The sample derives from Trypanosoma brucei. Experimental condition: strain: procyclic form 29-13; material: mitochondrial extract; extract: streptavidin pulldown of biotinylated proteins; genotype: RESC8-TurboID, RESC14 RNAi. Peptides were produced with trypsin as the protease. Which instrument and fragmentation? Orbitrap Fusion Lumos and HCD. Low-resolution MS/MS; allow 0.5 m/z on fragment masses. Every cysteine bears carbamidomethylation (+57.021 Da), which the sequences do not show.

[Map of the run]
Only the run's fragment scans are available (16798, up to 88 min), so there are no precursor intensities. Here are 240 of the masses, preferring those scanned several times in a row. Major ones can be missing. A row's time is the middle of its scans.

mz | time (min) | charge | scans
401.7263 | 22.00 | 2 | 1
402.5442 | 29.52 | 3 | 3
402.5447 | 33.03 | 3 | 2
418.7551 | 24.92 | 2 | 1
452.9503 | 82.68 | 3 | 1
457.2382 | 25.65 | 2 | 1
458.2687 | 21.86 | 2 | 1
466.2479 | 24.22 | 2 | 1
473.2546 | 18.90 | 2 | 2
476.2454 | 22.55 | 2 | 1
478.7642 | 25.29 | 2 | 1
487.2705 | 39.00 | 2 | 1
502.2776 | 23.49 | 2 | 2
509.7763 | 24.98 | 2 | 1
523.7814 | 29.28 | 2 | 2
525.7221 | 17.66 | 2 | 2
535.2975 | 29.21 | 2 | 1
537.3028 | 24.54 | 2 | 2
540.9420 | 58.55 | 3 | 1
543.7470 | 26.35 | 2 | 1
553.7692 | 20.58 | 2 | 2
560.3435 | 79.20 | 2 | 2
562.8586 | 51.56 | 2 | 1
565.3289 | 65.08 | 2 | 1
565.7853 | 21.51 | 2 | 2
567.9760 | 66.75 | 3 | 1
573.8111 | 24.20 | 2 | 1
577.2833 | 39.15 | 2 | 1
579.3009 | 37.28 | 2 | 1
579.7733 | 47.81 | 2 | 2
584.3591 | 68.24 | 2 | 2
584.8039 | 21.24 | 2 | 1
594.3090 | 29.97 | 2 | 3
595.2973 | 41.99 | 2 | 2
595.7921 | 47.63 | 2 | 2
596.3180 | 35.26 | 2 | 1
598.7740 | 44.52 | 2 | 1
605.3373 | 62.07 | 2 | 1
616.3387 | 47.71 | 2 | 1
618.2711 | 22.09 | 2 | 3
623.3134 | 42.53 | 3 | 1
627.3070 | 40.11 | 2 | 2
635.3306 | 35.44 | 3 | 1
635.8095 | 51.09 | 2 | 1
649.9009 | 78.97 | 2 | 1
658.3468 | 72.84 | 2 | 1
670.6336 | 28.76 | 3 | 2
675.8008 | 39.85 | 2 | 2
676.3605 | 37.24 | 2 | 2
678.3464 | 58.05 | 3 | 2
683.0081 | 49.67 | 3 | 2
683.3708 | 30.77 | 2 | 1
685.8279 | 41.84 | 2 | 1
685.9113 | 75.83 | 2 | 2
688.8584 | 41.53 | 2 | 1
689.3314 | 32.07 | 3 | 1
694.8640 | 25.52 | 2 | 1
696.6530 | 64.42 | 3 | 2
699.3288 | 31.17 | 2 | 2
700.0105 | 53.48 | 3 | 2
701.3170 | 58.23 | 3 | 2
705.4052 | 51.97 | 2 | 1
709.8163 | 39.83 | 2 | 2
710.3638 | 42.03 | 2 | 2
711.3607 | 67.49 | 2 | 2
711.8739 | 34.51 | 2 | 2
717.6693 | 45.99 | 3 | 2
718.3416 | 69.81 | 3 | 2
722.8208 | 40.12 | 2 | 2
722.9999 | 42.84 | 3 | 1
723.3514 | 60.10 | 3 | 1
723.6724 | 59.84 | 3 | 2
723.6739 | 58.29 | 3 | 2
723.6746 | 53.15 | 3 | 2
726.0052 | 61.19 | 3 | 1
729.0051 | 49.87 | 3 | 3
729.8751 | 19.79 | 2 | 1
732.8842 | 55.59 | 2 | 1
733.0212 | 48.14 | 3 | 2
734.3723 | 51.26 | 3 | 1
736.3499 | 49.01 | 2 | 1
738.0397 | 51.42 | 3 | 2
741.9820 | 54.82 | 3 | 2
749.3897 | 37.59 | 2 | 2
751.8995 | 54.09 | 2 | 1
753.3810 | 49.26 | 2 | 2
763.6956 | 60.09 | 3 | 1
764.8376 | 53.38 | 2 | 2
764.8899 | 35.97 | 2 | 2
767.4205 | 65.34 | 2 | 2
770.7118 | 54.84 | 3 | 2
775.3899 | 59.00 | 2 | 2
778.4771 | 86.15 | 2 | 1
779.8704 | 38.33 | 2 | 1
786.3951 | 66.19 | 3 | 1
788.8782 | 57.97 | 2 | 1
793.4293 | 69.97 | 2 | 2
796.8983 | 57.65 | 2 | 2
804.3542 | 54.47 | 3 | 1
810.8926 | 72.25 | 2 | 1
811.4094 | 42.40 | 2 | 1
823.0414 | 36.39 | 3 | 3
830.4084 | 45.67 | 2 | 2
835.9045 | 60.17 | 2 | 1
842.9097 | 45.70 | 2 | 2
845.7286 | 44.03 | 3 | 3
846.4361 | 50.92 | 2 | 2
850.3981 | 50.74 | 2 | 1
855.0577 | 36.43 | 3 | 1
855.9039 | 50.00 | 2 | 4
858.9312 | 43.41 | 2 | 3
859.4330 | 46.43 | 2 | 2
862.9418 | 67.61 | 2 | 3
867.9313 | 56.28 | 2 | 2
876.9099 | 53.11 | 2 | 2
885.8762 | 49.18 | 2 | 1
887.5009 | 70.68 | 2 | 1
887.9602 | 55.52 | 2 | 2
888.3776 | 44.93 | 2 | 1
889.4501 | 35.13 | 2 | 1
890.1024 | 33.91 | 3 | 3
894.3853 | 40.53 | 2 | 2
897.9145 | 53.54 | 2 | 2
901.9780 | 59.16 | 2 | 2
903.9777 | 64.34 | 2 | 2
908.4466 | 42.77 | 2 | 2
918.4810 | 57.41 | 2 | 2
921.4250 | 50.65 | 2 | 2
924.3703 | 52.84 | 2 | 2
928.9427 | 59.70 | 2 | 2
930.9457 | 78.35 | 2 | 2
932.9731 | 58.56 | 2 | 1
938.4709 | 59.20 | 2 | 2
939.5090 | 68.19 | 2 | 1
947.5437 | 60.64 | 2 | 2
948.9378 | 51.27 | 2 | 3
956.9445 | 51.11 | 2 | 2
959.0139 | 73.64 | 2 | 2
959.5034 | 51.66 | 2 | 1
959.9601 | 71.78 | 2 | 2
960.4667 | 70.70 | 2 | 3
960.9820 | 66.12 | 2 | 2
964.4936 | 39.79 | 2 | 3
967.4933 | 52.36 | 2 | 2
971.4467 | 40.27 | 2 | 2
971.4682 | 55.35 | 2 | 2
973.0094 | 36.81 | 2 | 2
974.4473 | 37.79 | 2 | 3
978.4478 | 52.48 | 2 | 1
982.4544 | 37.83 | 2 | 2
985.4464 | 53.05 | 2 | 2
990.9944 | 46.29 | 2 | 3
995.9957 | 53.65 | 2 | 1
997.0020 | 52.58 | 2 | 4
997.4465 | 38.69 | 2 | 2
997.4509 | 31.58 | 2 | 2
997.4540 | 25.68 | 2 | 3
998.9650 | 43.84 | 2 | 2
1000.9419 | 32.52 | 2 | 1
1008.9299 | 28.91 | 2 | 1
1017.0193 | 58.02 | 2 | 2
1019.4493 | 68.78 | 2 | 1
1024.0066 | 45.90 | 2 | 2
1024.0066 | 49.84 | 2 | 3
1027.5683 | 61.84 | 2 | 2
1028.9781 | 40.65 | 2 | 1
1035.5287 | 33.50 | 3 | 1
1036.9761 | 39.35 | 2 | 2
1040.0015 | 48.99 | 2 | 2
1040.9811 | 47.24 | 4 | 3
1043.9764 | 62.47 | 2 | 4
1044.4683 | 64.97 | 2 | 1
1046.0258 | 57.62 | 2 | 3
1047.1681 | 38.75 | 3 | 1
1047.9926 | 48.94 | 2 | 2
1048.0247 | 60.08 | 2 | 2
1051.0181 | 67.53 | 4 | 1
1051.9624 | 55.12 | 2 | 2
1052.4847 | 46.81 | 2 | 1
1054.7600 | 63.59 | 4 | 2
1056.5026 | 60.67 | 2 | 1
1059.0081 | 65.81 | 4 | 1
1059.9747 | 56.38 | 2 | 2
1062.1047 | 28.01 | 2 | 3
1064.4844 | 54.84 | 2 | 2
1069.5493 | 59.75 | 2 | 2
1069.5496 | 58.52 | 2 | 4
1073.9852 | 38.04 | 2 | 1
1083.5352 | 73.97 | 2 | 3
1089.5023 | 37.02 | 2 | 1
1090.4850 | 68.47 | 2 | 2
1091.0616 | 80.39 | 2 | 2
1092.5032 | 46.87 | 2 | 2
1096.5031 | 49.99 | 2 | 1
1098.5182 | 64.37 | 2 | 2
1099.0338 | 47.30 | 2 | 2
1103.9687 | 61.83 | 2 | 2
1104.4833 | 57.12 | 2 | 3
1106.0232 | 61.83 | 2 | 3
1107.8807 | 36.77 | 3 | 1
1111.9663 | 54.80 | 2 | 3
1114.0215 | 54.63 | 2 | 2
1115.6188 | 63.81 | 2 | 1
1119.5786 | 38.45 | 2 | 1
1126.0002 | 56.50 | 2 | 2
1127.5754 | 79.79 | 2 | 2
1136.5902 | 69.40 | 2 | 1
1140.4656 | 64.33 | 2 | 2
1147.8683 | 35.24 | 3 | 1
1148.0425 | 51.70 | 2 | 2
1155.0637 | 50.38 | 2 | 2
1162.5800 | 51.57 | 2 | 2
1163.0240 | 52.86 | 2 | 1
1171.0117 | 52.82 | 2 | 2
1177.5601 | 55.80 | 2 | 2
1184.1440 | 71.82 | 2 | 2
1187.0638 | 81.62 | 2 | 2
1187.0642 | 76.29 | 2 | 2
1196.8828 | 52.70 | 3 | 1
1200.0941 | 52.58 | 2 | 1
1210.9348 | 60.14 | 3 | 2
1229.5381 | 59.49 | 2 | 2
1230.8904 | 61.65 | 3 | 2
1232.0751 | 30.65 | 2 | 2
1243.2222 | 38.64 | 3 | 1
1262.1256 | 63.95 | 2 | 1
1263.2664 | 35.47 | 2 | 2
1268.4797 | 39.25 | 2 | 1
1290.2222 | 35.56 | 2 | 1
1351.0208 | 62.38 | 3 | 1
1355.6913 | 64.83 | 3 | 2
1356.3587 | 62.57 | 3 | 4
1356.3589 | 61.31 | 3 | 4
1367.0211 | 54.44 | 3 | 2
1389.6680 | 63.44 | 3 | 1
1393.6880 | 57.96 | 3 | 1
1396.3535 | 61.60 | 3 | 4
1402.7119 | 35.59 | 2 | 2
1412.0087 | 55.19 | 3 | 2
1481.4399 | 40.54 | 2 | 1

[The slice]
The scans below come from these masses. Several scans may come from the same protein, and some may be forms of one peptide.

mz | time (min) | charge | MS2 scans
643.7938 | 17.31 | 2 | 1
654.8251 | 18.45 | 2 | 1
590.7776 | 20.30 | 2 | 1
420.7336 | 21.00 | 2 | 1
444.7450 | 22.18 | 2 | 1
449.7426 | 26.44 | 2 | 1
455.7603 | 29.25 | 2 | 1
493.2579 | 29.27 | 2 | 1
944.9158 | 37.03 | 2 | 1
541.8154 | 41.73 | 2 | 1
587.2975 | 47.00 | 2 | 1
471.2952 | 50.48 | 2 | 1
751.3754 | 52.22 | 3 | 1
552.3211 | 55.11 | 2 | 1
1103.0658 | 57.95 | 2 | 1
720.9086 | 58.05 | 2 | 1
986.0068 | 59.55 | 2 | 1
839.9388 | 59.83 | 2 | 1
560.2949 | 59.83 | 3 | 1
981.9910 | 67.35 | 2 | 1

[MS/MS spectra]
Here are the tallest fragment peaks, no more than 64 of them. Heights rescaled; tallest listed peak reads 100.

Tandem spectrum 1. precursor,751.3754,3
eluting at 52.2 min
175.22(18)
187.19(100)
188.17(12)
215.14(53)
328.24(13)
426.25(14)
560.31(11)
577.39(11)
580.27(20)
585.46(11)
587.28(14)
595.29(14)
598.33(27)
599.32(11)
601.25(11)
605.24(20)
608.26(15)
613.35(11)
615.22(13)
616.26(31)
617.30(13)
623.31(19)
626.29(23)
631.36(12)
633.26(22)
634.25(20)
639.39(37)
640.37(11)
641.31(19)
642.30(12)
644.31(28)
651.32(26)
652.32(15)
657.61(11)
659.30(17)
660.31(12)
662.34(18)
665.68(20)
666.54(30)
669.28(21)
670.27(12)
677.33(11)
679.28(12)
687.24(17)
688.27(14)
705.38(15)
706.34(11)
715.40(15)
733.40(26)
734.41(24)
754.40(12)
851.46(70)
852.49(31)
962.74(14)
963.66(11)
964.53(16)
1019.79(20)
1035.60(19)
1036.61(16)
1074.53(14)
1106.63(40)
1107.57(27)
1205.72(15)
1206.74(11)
Labelled peaks:
mz,ion
175.22,y1
639.39,y5
754.40,y6
851.46,y7
426.25,y7++
964.53,y8
1035.60,y9
1106.63,y10
1205.72,y11
1019.79,y18++
215.14,b2
328.24,b3
187.19,a2
640.37,y5 isotope
852.49,y7 isotope
1107.57,y10 isotope
1206.74,y11 isotope
First choice: TLLTCGYTHVAAIPDSVYDR (confidence 0.99)
From: Pentacotripeptide-repeat region of PRORP domain-containing protein (Tb03.5L5.360, Q580V1)

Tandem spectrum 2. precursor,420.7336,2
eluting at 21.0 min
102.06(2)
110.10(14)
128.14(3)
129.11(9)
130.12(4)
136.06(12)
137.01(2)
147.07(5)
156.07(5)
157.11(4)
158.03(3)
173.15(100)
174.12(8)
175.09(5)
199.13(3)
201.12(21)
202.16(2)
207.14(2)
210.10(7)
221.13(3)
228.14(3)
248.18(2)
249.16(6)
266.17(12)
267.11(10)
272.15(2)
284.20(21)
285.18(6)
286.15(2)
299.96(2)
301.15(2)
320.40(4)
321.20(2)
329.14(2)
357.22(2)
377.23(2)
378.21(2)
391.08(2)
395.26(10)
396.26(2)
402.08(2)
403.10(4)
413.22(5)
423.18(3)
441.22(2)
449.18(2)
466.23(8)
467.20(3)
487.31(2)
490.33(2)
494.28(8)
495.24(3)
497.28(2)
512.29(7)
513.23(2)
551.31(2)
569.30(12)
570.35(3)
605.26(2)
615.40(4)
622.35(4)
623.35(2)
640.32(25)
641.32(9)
Labelled peaks:
mz,ion
147.07,y1
284.20,y2
413.22,y3
512.29,y4
569.30,y5
640.32,y6
377.23,y7++
201.12,b2
129.11,y1-H2O
266.17,y2-H2O
395.26,y3-H2O
494.28,y4-H2O
551.31,y5-H2O
622.35,y6-H2O
173.15,a2
110.10,immonium H
513.23,y4 isotope
570.35,y5 isotope
641.32,y6 isotope
First choice: SLAGVEHK (confidence 0.99)
From: Dynamin-type G domain-containing protein (Tb07.22O10.400, Q57XN3)

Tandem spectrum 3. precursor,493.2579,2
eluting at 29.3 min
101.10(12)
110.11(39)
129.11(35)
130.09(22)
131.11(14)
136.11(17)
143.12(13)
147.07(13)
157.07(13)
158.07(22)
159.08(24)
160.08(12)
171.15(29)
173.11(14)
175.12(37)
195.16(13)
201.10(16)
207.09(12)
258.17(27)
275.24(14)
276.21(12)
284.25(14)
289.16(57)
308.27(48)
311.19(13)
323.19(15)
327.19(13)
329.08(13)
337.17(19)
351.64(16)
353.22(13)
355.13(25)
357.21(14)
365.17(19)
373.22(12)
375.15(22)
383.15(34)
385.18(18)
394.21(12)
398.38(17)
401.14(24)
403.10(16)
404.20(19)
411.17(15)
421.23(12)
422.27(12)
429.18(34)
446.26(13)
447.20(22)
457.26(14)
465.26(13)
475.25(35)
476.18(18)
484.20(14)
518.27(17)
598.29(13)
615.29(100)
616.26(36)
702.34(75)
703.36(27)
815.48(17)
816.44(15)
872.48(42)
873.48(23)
Labelled peaks:
mz,ion
175.12,y1
289.16,y2
404.20,y3
518.27,y4
615.29,y5
308.27,y5++
702.34,y6
351.64,y6++
815.48,y7
872.48,y8
171.15,b2
284.25,b3
157.07,y1-H2O
158.07,y1-NH3
598.29,y5-NH3
353.22,b4-H2O
143.12,a2
484.20,precursor-H2O++
616.26,y5 isotope
703.36,y6 isotope
873.48,y8 isotope
First choice: LGLSPNDNR (confidence 0.99)
From: propanoyl-CoA C-acyltransferase (Tb08.26A17.500, Q57XD5)

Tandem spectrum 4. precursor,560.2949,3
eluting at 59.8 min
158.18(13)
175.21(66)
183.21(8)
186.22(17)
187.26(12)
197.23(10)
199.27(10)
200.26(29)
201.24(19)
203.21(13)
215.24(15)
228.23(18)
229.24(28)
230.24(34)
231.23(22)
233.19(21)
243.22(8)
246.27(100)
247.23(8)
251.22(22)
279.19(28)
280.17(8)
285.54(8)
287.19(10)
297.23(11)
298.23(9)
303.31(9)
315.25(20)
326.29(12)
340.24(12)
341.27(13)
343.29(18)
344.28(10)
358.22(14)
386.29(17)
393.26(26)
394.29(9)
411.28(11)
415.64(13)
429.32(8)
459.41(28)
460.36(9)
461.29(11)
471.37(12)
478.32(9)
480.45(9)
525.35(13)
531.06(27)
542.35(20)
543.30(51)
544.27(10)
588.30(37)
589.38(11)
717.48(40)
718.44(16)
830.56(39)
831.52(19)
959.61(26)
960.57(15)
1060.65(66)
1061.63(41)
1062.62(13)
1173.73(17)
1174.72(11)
Labelled peaks:
mz,ion
175.21,y1
303.31,y2
459.41,y4
230.24,y4++
588.30,y5
717.48,y6
830.56,y7
959.61,y8
480.45,y8++
1060.65,y9
531.06,y9++
1173.73,y10
279.19,b2
393.26,b3
158.18,y1-NH3
251.22,a2
478.32,a4
394.29,b3 isotope
460.36,y4 isotope
589.38,y5 isotope
718.44,y6 isotope
960.57,y8 isotope
1061.63,y9 isotope
1174.72,y10 isotope
First choice: YDNLITELEEGVKR (confidence 0.99)
From: Dynamin-type G domain-containing protein (Tb07.22O10.400, Q57XN3)

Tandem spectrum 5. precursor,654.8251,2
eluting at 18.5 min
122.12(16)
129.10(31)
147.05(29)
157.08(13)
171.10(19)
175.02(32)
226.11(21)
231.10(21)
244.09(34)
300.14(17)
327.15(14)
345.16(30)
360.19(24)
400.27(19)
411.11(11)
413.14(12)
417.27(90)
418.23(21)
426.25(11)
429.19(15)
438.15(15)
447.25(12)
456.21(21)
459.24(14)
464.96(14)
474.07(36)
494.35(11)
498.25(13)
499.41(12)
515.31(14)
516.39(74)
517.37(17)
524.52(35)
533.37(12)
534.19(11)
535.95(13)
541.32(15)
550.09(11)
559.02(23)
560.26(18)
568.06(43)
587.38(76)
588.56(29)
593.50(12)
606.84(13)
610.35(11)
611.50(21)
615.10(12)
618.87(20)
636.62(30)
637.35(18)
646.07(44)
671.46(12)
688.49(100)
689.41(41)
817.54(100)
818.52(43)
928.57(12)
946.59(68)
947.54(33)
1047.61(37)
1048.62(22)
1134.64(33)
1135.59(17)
Labelled peaks:
mz,ion
360.19,y3
417.27,y4
516.39,y5
587.38,y6
688.49,y7
817.54,y8
946.59,y9
474.07,y9++
1047.61,y10
524.52,y10++
1134.64,y11
568.06,y11++
611.50,y12++
175.02,b2
129.10,y1-H2O
671.46,y7-NH3
928.57,y9-H2O
157.08,b2-H2O
244.09,b3-H2O
345.16,b4-H2O
147.05,a2 or y1
400.27,y4-NH3 or y8-H2O++
646.07,precursor-H2O++
418.23,y4 isotope
517.37,y5 isotope
588.56,y6 isotope
689.41,y7 isotope
818.52,y8 isotope
947.54,y9 isotope
1048.62,y10 isotope
1135.59,y11 isotope
First choice: SSSTEETAVGGRK (confidence 0.99)
From: Dynamin-type G domain-containing protein (Tb07.22O10.400, Q57XN3)

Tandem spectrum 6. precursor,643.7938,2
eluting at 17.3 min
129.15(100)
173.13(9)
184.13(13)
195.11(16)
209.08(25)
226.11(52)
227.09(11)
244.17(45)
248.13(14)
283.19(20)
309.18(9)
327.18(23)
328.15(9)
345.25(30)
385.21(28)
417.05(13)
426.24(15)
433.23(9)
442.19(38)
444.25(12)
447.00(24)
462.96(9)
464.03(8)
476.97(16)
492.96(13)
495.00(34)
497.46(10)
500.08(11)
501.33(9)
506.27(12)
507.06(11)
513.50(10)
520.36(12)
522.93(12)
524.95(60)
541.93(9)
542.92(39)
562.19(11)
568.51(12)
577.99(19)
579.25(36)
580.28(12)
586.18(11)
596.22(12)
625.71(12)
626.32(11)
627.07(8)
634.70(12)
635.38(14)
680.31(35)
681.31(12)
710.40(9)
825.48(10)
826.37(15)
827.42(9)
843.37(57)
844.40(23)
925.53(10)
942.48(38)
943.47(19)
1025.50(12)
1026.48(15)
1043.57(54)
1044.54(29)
Labelled peaks:
mz,ion
248.13,y2
385.21,y3
442.19,y4
579.25,y5
680.31,y6
843.37,y7
942.48,y8
1043.57,y9
244.17,b2
345.25,b3
444.25,b4
826.37,y7-NH3
1025.50,y9-H2O
1026.48,y9-NH3
226.11,b2-H2O
327.18,b3-H2O
426.24,b4-H2O
634.70,precursor-H2O++
580.28,y5 isotope
681.31,y6 isotope
844.40,y7 isotope
943.47,y8 isotope
1044.54,y9 isotope
First choice: DKTVYTHGHND (confidence 0.99)
From: Uncharacterized protein (Tb11.01.2920, Q383G5)

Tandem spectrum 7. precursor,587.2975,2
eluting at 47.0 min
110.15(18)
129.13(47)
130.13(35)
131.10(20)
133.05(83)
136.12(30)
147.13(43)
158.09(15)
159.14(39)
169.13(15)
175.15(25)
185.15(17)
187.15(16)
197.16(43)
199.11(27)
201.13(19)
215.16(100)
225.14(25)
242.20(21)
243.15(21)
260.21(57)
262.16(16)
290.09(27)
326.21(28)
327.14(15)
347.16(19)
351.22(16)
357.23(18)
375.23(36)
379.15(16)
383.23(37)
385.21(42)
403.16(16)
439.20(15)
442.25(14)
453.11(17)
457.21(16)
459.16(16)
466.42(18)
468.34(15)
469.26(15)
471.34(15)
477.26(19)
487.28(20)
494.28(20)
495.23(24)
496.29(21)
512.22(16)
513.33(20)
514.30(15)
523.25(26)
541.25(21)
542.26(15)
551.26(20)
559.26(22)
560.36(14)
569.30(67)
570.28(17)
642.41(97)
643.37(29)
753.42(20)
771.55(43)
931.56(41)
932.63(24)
Labelled peaks:
mz,ion
147.13,y1
260.21,y2
642.41,y6
771.55,y7
931.56,y8
466.42,y8++
403.16,b3
129.13,y1-H2O
242.20,y2-H2O
357.23,y3-H2O
471.34,y4-NH3
753.42,y7-H2O
225.14,b2-H2O
385.21,b3-H2O
215.16,a2
375.23,y3 or a3
643.37,y6 isotope
932.63,y8 isotope
First choice: ELCEGPLDLK (confidence 0.99)
From: Uncharacterized protein (Tb07.21H15.440, Q57XR9)

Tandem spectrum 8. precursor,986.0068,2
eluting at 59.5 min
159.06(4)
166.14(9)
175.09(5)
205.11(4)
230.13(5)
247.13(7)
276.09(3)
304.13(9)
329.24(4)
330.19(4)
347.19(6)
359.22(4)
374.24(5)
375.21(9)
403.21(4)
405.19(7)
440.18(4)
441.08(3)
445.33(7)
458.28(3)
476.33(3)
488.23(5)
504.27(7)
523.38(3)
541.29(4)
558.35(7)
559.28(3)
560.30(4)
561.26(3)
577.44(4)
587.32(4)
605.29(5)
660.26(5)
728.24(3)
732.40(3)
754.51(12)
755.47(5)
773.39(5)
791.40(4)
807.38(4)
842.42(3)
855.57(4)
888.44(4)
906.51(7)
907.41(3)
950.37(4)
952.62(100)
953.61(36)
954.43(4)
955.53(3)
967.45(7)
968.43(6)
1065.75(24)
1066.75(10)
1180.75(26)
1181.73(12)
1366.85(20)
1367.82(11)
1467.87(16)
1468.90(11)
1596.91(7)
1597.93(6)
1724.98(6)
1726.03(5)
Labelled peaks:
mz,ion
175.09,y1
374.24,y3
445.33,y4
558.35,y5
754.51,y7
855.57,y8
952.62,y9
1065.75,y10
1180.75,y11
1366.85,y12
1467.87,y13
1596.91,y14
1724.98,y16
247.13,b2
304.13,b3
375.21,b4
504.27,b5
605.29,b6
791.40,b7
906.51,b8
541.29,y5-NH3
230.13,b2-NH3
587.32,b6-H2O
773.39,b7-H2O
888.44,b8-H2O
347.19,a4
476.33,a5
577.44,a6
159.06,immonium W
559.28,y5 isotope
755.47,y7 isotope
907.41,b8 isotope
953.61,y9 isotope
1066.75,y10 isotope
1181.73,y11 isotope
1367.82,y12 isotope
1468.90,y13 isotope
1726.03,y16 isotope
First choice: VM(+15.99)GAETWDIPTPVLAAQR (confidence 0.99)
From: Uncharacterized protein (Tb07.21H15.440, Q57XR9)

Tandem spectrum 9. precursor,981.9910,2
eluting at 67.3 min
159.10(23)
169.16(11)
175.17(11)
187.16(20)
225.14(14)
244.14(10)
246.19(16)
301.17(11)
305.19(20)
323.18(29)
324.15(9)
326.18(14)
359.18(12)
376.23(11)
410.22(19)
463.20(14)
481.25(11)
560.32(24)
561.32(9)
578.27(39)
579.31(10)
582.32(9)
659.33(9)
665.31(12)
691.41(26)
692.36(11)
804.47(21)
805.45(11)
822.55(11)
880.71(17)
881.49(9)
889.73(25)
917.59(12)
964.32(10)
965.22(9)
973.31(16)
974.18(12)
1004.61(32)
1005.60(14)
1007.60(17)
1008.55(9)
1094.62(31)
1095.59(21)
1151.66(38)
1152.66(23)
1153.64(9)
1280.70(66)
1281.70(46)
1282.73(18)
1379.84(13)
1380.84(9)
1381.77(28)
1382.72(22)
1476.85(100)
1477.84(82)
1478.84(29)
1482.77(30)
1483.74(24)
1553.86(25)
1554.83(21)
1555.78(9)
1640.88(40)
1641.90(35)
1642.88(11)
Labelled peaks:
mz,ion
175.17,y1
578.27,y5
691.41,y6
804.47,y7
917.59,y8
1004.61,y9
1151.66,y10
1280.70,y11
1379.84,y12
1476.85,y13
187.16,b2
244.14,b3
359.18,b4
560.32,y5-H2O
169.16,b2-H2O
665.31,b7-H2O
159.10,a2
973.31,precursor-H2O++
579.31,y5 isotope
692.36,y6 isotope
805.45,y7 isotope
1005.60,y9 isotope
1152.66,y10 isotope
1281.70,y11 isotope
1380.84,y12 isotope
1477.84,y13 isotope
First choice: SVGDQPVEFSLLLGCEGR (confidence 0.99)
From: Monooxygenase, putative (Tb07.10C21.130, Q582J7)

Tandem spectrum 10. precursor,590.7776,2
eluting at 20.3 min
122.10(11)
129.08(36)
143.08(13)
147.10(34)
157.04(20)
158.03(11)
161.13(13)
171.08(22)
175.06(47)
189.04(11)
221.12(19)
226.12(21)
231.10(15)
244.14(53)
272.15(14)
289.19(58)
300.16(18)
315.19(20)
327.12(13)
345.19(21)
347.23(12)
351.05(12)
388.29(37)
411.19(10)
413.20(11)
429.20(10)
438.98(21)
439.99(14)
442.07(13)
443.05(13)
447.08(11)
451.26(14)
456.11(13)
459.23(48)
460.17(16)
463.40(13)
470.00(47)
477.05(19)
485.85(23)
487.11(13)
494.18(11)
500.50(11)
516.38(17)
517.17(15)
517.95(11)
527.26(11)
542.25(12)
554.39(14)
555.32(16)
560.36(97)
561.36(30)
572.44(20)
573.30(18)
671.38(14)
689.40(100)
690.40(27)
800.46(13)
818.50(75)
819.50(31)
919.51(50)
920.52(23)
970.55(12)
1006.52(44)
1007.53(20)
Compared with scan 5, this peptide measures about 128.10 Da lighter. Moved by the same mass: that scan's y4 to 289.19 (y3 here), y5 to 388.29 (y4 here), y6 to 459.23 (y5 here), y7 to 560.36 (y6 here), y8 to 689.40 (y7 here).
Labelled peaks:
mz,ion
289.19,y3
388.29,y4
459.23,y5
560.36,y6
689.40,y7
818.50,y8
919.51,y9
1006.52,y10
671.38,y7-H2O
800.46,y8-H2O
157.04,b2-H2O
244.14,b3-H2O
345.19,b4-H2O
147.10,a2
175.06,b2 or y1
460.17,y5 isotope
561.36,y6 isotope
690.40,y7 isotope
819.50,y8 isotope
920.52,y9 isotope
1007.53,y10 isotope
First choice: SSSTEETAVGGR (confidence 0.99)
From: Dynamin-type G domain-containing protein (Tb07.22O10.400, Q57XN3)

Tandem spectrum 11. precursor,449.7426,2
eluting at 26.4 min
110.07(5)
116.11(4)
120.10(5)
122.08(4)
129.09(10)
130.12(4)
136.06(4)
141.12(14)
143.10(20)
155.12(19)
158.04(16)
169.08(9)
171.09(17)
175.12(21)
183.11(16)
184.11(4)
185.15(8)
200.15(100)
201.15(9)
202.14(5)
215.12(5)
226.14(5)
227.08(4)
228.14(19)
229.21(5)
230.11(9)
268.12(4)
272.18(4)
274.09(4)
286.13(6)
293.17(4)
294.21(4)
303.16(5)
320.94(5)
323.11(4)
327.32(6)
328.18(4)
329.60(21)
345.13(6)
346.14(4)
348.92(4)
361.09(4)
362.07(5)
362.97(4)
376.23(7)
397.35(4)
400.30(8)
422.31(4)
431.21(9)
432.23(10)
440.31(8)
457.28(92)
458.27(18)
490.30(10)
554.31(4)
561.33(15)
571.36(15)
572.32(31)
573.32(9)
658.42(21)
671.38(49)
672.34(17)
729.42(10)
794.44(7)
Labelled peaks:
mz,ion
175.12,y1
303.16,y3
400.30,y4
457.28,y5
572.32,y6
671.38,y7
228.14,b2
327.32,b3
158.04,y1-NH3
215.12,y2-NH3
286.13,y3-NH3
554.31,y6-H2O
200.15,a2
458.27,y5 isotope
573.32,y6 isotope
672.34,y7 isotope
First choice: NIVDGPAGR (confidence 0.99)
From: Monooxygenase, putative (Tb07.10C21.130, Q582J7)

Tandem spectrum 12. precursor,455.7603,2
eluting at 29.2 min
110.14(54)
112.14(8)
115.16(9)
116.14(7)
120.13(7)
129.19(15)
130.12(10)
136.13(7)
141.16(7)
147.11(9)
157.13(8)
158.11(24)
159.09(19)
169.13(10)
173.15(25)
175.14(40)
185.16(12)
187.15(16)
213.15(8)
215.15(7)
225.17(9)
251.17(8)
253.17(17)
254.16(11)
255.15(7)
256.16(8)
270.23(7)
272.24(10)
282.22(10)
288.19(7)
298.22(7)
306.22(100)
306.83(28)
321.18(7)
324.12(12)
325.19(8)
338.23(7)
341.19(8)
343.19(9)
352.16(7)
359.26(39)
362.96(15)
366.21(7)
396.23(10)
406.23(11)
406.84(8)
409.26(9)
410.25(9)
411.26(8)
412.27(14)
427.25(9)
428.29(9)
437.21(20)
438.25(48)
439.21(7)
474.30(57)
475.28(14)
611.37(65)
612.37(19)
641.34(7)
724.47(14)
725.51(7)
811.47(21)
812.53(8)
Labelled peaks:
mz,ion
175.14,y1
288.19,y2
359.26,y3
474.30,y4
611.37,y5
306.22,y5++
724.47,y6
362.96,y6++
811.47,y7
406.23,y7++
187.15,b2
437.21,b4
157.13,y1-H2O
158.11,y1-NH3
270.23,y2-H2O
341.19,y3-H2O
169.13,b2-H2O
282.22,b3-H2O
272.24,a3
409.26,a4
110.14,immonium H
475.28,y4 isotope
612.37,y5 isotope
725.51,y6 isotope
812.53,y7 isotope
First choice: VSIHDAIR (confidence 0.99)
From: Uncharacterized protein (Tb10.6k15.2110, Q38AC7)

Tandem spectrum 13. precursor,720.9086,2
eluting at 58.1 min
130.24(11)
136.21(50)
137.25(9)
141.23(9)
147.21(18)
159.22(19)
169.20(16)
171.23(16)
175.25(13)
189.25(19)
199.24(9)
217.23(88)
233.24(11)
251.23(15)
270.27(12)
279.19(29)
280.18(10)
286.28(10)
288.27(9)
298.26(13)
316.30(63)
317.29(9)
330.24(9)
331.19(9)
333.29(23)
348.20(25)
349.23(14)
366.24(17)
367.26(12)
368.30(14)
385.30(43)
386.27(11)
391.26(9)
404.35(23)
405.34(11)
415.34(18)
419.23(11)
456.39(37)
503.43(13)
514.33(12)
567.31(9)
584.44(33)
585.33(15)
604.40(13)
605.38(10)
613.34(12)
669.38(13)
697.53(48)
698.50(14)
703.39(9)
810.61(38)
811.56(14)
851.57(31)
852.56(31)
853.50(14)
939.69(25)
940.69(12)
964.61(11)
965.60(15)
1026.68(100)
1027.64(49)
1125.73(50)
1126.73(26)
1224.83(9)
Labelled peaks:
mz,ion
175.25,y1
385.30,y3
456.39,y4
584.44,y5
697.53,y6
810.61,y7
939.69,y8
1026.68,y9
1125.73,y10
1224.83,y11
217.23,b2
316.30,b3
415.34,b4
270.27,y2-H2O
368.30,y3-NH3
199.24,b2-H2O
298.26,b3-H2O
613.34,b6-H2O
189.25,a2
288.27,y2 or a3
386.27,y3 isotope
585.33,y5 isotope
698.50,y6 isotope
811.56,y7 isotope
940.69,y8 isotope
1027.64,y9 isotope
1126.73,y10 isotope
First choice: SEVVSEILQAPLR (confidence 0.99)
From: Dynamin-type G domain-containing protein (Tb07.22O10.400, Q57XN3)

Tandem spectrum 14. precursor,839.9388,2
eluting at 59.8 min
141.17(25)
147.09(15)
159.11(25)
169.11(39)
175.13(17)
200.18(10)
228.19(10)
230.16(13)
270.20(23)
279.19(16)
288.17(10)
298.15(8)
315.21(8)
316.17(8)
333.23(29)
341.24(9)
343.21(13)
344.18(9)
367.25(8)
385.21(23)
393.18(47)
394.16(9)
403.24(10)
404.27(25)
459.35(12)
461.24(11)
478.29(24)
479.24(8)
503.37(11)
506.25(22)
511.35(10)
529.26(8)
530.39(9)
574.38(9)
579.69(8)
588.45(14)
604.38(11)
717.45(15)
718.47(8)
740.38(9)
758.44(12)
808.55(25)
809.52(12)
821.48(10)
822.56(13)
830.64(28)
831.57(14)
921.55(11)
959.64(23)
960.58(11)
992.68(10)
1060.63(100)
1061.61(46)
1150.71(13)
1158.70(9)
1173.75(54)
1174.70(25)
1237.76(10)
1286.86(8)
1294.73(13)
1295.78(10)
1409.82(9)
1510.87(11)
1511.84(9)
The same neutral mass as scan 4, at another charge and at about the same time. Recurring here: that scan's y1, y4, y5, y6, y7, y8, y9 and y10.
Labelled peaks:
mz,ion
175.13,y1
459.35,y4
588.45,y5
717.45,y6
830.64,y7
959.64,y8
1060.63,y9
1173.75,y10
1286.86,y11
758.44,y13++
279.19,b2
393.18,b3
506.25,b4
478.29,a4
821.48,a7
394.16,b3 isotope
718.47,y6 isotope
831.57,y7 isotope
960.58,y8 isotope
1061.61,y9 isotope
1174.70,y10 isotope
First choice: YDNLITELEEGVKR (confidence 0.99)
From: Dynamin-type G domain-containing protein (Tb07.22O10.400, Q57XN3)

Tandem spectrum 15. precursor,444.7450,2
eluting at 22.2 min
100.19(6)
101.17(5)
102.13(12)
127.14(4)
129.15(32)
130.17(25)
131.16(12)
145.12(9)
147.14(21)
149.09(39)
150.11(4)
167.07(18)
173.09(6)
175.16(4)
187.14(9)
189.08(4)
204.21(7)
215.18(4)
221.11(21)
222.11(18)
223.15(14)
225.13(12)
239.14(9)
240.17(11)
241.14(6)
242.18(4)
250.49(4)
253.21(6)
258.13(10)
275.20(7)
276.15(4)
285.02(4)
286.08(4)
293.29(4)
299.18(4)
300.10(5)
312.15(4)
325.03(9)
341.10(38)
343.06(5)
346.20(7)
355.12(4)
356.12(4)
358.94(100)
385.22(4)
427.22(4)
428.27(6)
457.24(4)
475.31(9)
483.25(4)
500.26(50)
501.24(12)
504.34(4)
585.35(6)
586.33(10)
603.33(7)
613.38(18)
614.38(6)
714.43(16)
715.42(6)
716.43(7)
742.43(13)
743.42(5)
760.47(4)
Labelled peaks:
mz,ion
147.14,y1
204.21,y2
275.20,y3
346.20,y4
475.31,y5
603.33,y6
716.43,y7
358.94,y7++
173.09,b2
742.43,b8
129.15,y1-H2O
187.14,y2-NH3
457.24,y5-H2O
585.35,y6-H2O
145.12,a2
258.13,a3 or y3-NH3
586.33,y6-NH3 or a6
743.42,b8 isotope
First choice: ATLQEAAGK (confidence 0.99)
From: I/6 autoantigen (Q26768)

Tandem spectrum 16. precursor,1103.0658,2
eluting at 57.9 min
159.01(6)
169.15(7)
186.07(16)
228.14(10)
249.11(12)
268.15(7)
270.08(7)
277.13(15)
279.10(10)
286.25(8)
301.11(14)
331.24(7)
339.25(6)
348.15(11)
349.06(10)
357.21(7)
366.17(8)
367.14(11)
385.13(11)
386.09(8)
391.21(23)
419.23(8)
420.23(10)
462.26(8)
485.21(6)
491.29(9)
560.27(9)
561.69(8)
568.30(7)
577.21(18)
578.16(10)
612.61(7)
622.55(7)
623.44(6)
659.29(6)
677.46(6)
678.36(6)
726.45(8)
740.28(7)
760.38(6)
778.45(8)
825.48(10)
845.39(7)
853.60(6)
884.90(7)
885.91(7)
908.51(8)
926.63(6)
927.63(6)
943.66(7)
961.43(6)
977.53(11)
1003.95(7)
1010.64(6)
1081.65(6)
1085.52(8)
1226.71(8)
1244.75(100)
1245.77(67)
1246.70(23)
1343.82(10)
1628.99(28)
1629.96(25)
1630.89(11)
Labelled peaks:
mz,ion
420.23,y4
491.29,y5
677.46,y6
778.45,y7
977.53,y9
1244.75,y12
1343.82,y13
1628.99,y16
277.13,b2
391.21,b3
462.26,b4
577.21,b5
961.43,b9
301.11,y3-H2O
659.29,y6-H2O
760.38,y7-H2O
1226.71,y12-H2O
560.27,b5-NH3
845.39,b8-NH3
249.11,a2
159.01,immonium W
1245.77,y12 isotope
1629.96,y16 isotope
First choice: YLNADPSTVPGIAQTWATTAK (confidence 0.99)
From: TRUD domain-containing protein (Tb11.02.3800, Q385G9)

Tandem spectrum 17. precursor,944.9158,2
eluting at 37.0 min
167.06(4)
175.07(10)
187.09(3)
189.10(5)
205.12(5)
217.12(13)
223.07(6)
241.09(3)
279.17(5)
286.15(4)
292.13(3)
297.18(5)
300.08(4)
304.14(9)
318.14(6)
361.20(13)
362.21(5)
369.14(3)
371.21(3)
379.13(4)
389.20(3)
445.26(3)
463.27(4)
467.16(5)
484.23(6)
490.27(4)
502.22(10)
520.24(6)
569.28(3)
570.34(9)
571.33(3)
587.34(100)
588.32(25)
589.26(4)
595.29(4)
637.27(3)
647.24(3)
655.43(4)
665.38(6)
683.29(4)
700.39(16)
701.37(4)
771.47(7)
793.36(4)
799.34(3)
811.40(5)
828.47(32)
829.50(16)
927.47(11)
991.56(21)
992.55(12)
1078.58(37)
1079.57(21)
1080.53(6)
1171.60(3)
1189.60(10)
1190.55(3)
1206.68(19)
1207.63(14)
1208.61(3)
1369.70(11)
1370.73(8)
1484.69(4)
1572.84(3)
Labelled peaks:
mz,ion
175.07,y1
304.14,y2
361.20,y3
490.27,y4
587.34,y5
700.39,y6
771.47,y7
828.47,y8
991.56,y9
1078.58,y10
1206.68,y11
1369.70,y12
1484.69,y13
217.12,b2
318.14,b3
520.24,b5
683.29,b6
811.40,b7
286.15,y2-H2O
569.28,y5-H2O
570.34,y5-NH3
300.08,b3-H2O
502.22,b5-H2O
665.38,b6-H2O
793.36,b7-H2O
1171.60,b11-H2O
189.10,a2
655.43,a6
1189.60,b11 or y11-NH3
571.33,y5-NH3 isotope
588.32,y5 isotope
701.37,y6 isotope
829.50,y8 isotope
992.55,y9 isotope
1079.57,y10 isotope
1207.63,y11 isotope
1370.73,y12 isotope
First choice: SETSDYQSYGAIPEGER (confidence 0.99)
From: Uncharacterized protein (Tb10.6k15.2110, Q38AC7)

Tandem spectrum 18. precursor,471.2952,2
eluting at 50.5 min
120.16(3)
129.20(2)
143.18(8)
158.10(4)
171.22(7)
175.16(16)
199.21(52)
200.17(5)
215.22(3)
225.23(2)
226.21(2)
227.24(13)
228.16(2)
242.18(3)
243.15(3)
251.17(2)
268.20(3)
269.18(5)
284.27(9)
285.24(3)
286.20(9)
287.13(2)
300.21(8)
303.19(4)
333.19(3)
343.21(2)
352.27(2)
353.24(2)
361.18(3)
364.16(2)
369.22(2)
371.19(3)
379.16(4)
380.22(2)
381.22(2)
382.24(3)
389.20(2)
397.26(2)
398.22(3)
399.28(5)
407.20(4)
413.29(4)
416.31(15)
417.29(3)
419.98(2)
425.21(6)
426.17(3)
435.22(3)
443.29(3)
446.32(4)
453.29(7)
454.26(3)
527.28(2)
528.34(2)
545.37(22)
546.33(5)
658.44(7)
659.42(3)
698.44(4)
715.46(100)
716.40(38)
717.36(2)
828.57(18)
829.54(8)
Labelled peaks:
mz,ion
175.16,y1
303.19,y2
416.31,y3
545.37,y4
658.44,y5
715.46,y6
828.57,y7
227.24,b2
284.27,b3
397.26,b4
158.10,y1-NH3
286.20,y2-NH3
399.28,y3-NH3
527.28,y4-H2O
698.44,y6-NH3
199.21,a2
417.29,y3 isotope
546.33,y4 isotope
659.42,y5 isotope
716.40,y6 isotope
829.54,y7 isotope
First choice: LLGIELQR (confidence 0.99)
From: Dynamin-type G domain-containing protein (Tb07.22O10.400, Q57XN3)

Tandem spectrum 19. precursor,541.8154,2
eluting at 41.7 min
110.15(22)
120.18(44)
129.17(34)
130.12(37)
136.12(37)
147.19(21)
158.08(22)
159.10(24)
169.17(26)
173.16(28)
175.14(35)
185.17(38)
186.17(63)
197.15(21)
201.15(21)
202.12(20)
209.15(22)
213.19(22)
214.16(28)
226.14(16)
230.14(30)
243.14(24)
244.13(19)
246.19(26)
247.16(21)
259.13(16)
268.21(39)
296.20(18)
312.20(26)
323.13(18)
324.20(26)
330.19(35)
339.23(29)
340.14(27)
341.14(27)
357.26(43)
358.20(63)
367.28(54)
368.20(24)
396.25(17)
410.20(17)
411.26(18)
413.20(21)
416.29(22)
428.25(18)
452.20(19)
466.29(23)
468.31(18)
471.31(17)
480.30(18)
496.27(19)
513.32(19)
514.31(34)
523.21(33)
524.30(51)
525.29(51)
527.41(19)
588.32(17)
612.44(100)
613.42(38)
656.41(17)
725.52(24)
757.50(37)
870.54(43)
Labelled peaks:
mz,ion
147.19,y1
246.19,y2
416.29,y4
612.44,y6
725.52,y7
230.14,b2
358.20,b3
471.31,b4
129.17,y1-H2O
213.19,b2-NH3
330.19,a3
613.42,y6 isotope
First choice: NDQLPVAVVK (confidence 0.90)
From: TRUD domain-containing protein (Tb11.02.3800, Q385G9)

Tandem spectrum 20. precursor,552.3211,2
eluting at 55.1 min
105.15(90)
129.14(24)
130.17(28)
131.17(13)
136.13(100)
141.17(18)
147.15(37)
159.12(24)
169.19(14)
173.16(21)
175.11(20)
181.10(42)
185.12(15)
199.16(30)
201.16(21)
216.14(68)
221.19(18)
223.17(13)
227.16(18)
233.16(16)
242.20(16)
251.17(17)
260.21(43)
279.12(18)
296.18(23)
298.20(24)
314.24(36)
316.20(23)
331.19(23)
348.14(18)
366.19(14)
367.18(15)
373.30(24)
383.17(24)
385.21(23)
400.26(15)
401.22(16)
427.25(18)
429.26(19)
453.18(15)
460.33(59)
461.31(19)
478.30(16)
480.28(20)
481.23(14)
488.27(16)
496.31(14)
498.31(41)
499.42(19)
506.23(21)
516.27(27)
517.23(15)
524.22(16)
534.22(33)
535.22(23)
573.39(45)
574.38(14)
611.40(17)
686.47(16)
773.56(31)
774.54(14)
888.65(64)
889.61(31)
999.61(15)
Labelled peaks:
mz,ion
147.15,y1
260.21,y2
373.30,y3
460.33,y4
573.39,y5
686.47,y6
773.56,y7
888.65,y8
216.14,b2
331.19,b3
129.14,y1-H2O
242.20,y2-H2O
999.61,y9-NH3
199.16,b2-NH3
400.26,b4-H2O
401.22,b4-NH3
461.31,y4 isotope
574.38,y5 isotope
774.54,y7 isotope
889.61,y8 isotope
First choice: SQDSIISILK (confidence 0.99)
From: Dynamin-type G domain-containing protein (Tb07.22O10.400, Q57XN3)

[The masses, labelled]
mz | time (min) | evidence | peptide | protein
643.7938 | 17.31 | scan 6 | DKTVYTHGHND | Uncharacterized protein (Q383G5)
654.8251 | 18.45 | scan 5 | SSSTEETAVGGRK | Tb07.22O10.400
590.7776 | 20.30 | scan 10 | SSSTEETAVGGR | Tb07.22O10.400
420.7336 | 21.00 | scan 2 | SLAGVEHK | Tb07.22O10.400
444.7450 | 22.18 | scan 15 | ATLQEAAGK | I/6 autoantigen (Q26768)
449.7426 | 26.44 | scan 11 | NIVDGPAGR | Tb07.10C21.130
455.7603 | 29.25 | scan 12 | VSIHDAIR | Uncharacterized protein (Q38AC7)
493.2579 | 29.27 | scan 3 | LGLSPNDNR | Tb08.26A17.500
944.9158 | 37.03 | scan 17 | SETSDYQSYGAIPEGER | Uncharacterized protein (Q38AC7)
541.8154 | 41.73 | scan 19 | NDQLPVAVVK | TRUD domain-containing protein (Q385G9)
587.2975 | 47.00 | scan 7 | ELCEGPLDLK | Tb07.21H15.440
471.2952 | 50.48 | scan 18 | LLGIELQR | Tb07.22O10.400
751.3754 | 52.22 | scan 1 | TLLTCGYTHVAAIPDSVYDR | Tb03.5L5.360
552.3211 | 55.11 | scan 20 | SQDSIISILK | Tb07.22O10.400
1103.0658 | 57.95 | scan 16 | YLNADPSTVPGIAQTWATTAK | TRUD domain-containing protein (Q385G9)
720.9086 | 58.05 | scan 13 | SEVVSEILQAPLR | Tb07.22O10.400
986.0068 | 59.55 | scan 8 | VM(+15.99)GAETWDIPTPVLAAQR | Tb07.21H15.440
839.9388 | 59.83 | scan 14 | YDNLITELEEGVKR | Tb07.22O10.400
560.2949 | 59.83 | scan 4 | YDNLITELEEGVKR | Tb07.22O10.400
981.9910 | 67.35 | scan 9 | SVGDQPVEFSLLLGCEGR | Tb07.10C21.130

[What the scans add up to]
- Scans 2, 4, 5, 10, 13, 14, 18 and 20: 7 peptides of Dynamin-type G domain-containing protein (Tb07.22O10.400, Q57XN3). These scans cover residues 148-155, 287-294, 361-373, 397-409, 411-424 and 557-566 of its 600 residues.
- Scans 7 and 8: 2 peptides of Uncharacterized protein (Tb07.21H15.440, Q57XR9). These scans cover residues 122-131 and 227-244 of its 300 residues.
- Scans 9 and 11: 2 peptides of Monooxygenase, putative (Tb07.10C21.130, Q582J7). These scans cover residues 228-236 and 242-259 of its 515 residues.
- Scans 12 and 17: 2 peptides of Uncharacterized protein (Tb10.6k15.2110, Q38AC7). These scans cover residues 50-57 and 144-160 of its 178 residues.
- Scans 16 and 19: 2 peptides of TRUD domain-containing protein (Tb11.02.3800, Q385G9). These scans cover residues 57-66 and 316-336 of its 616 residues.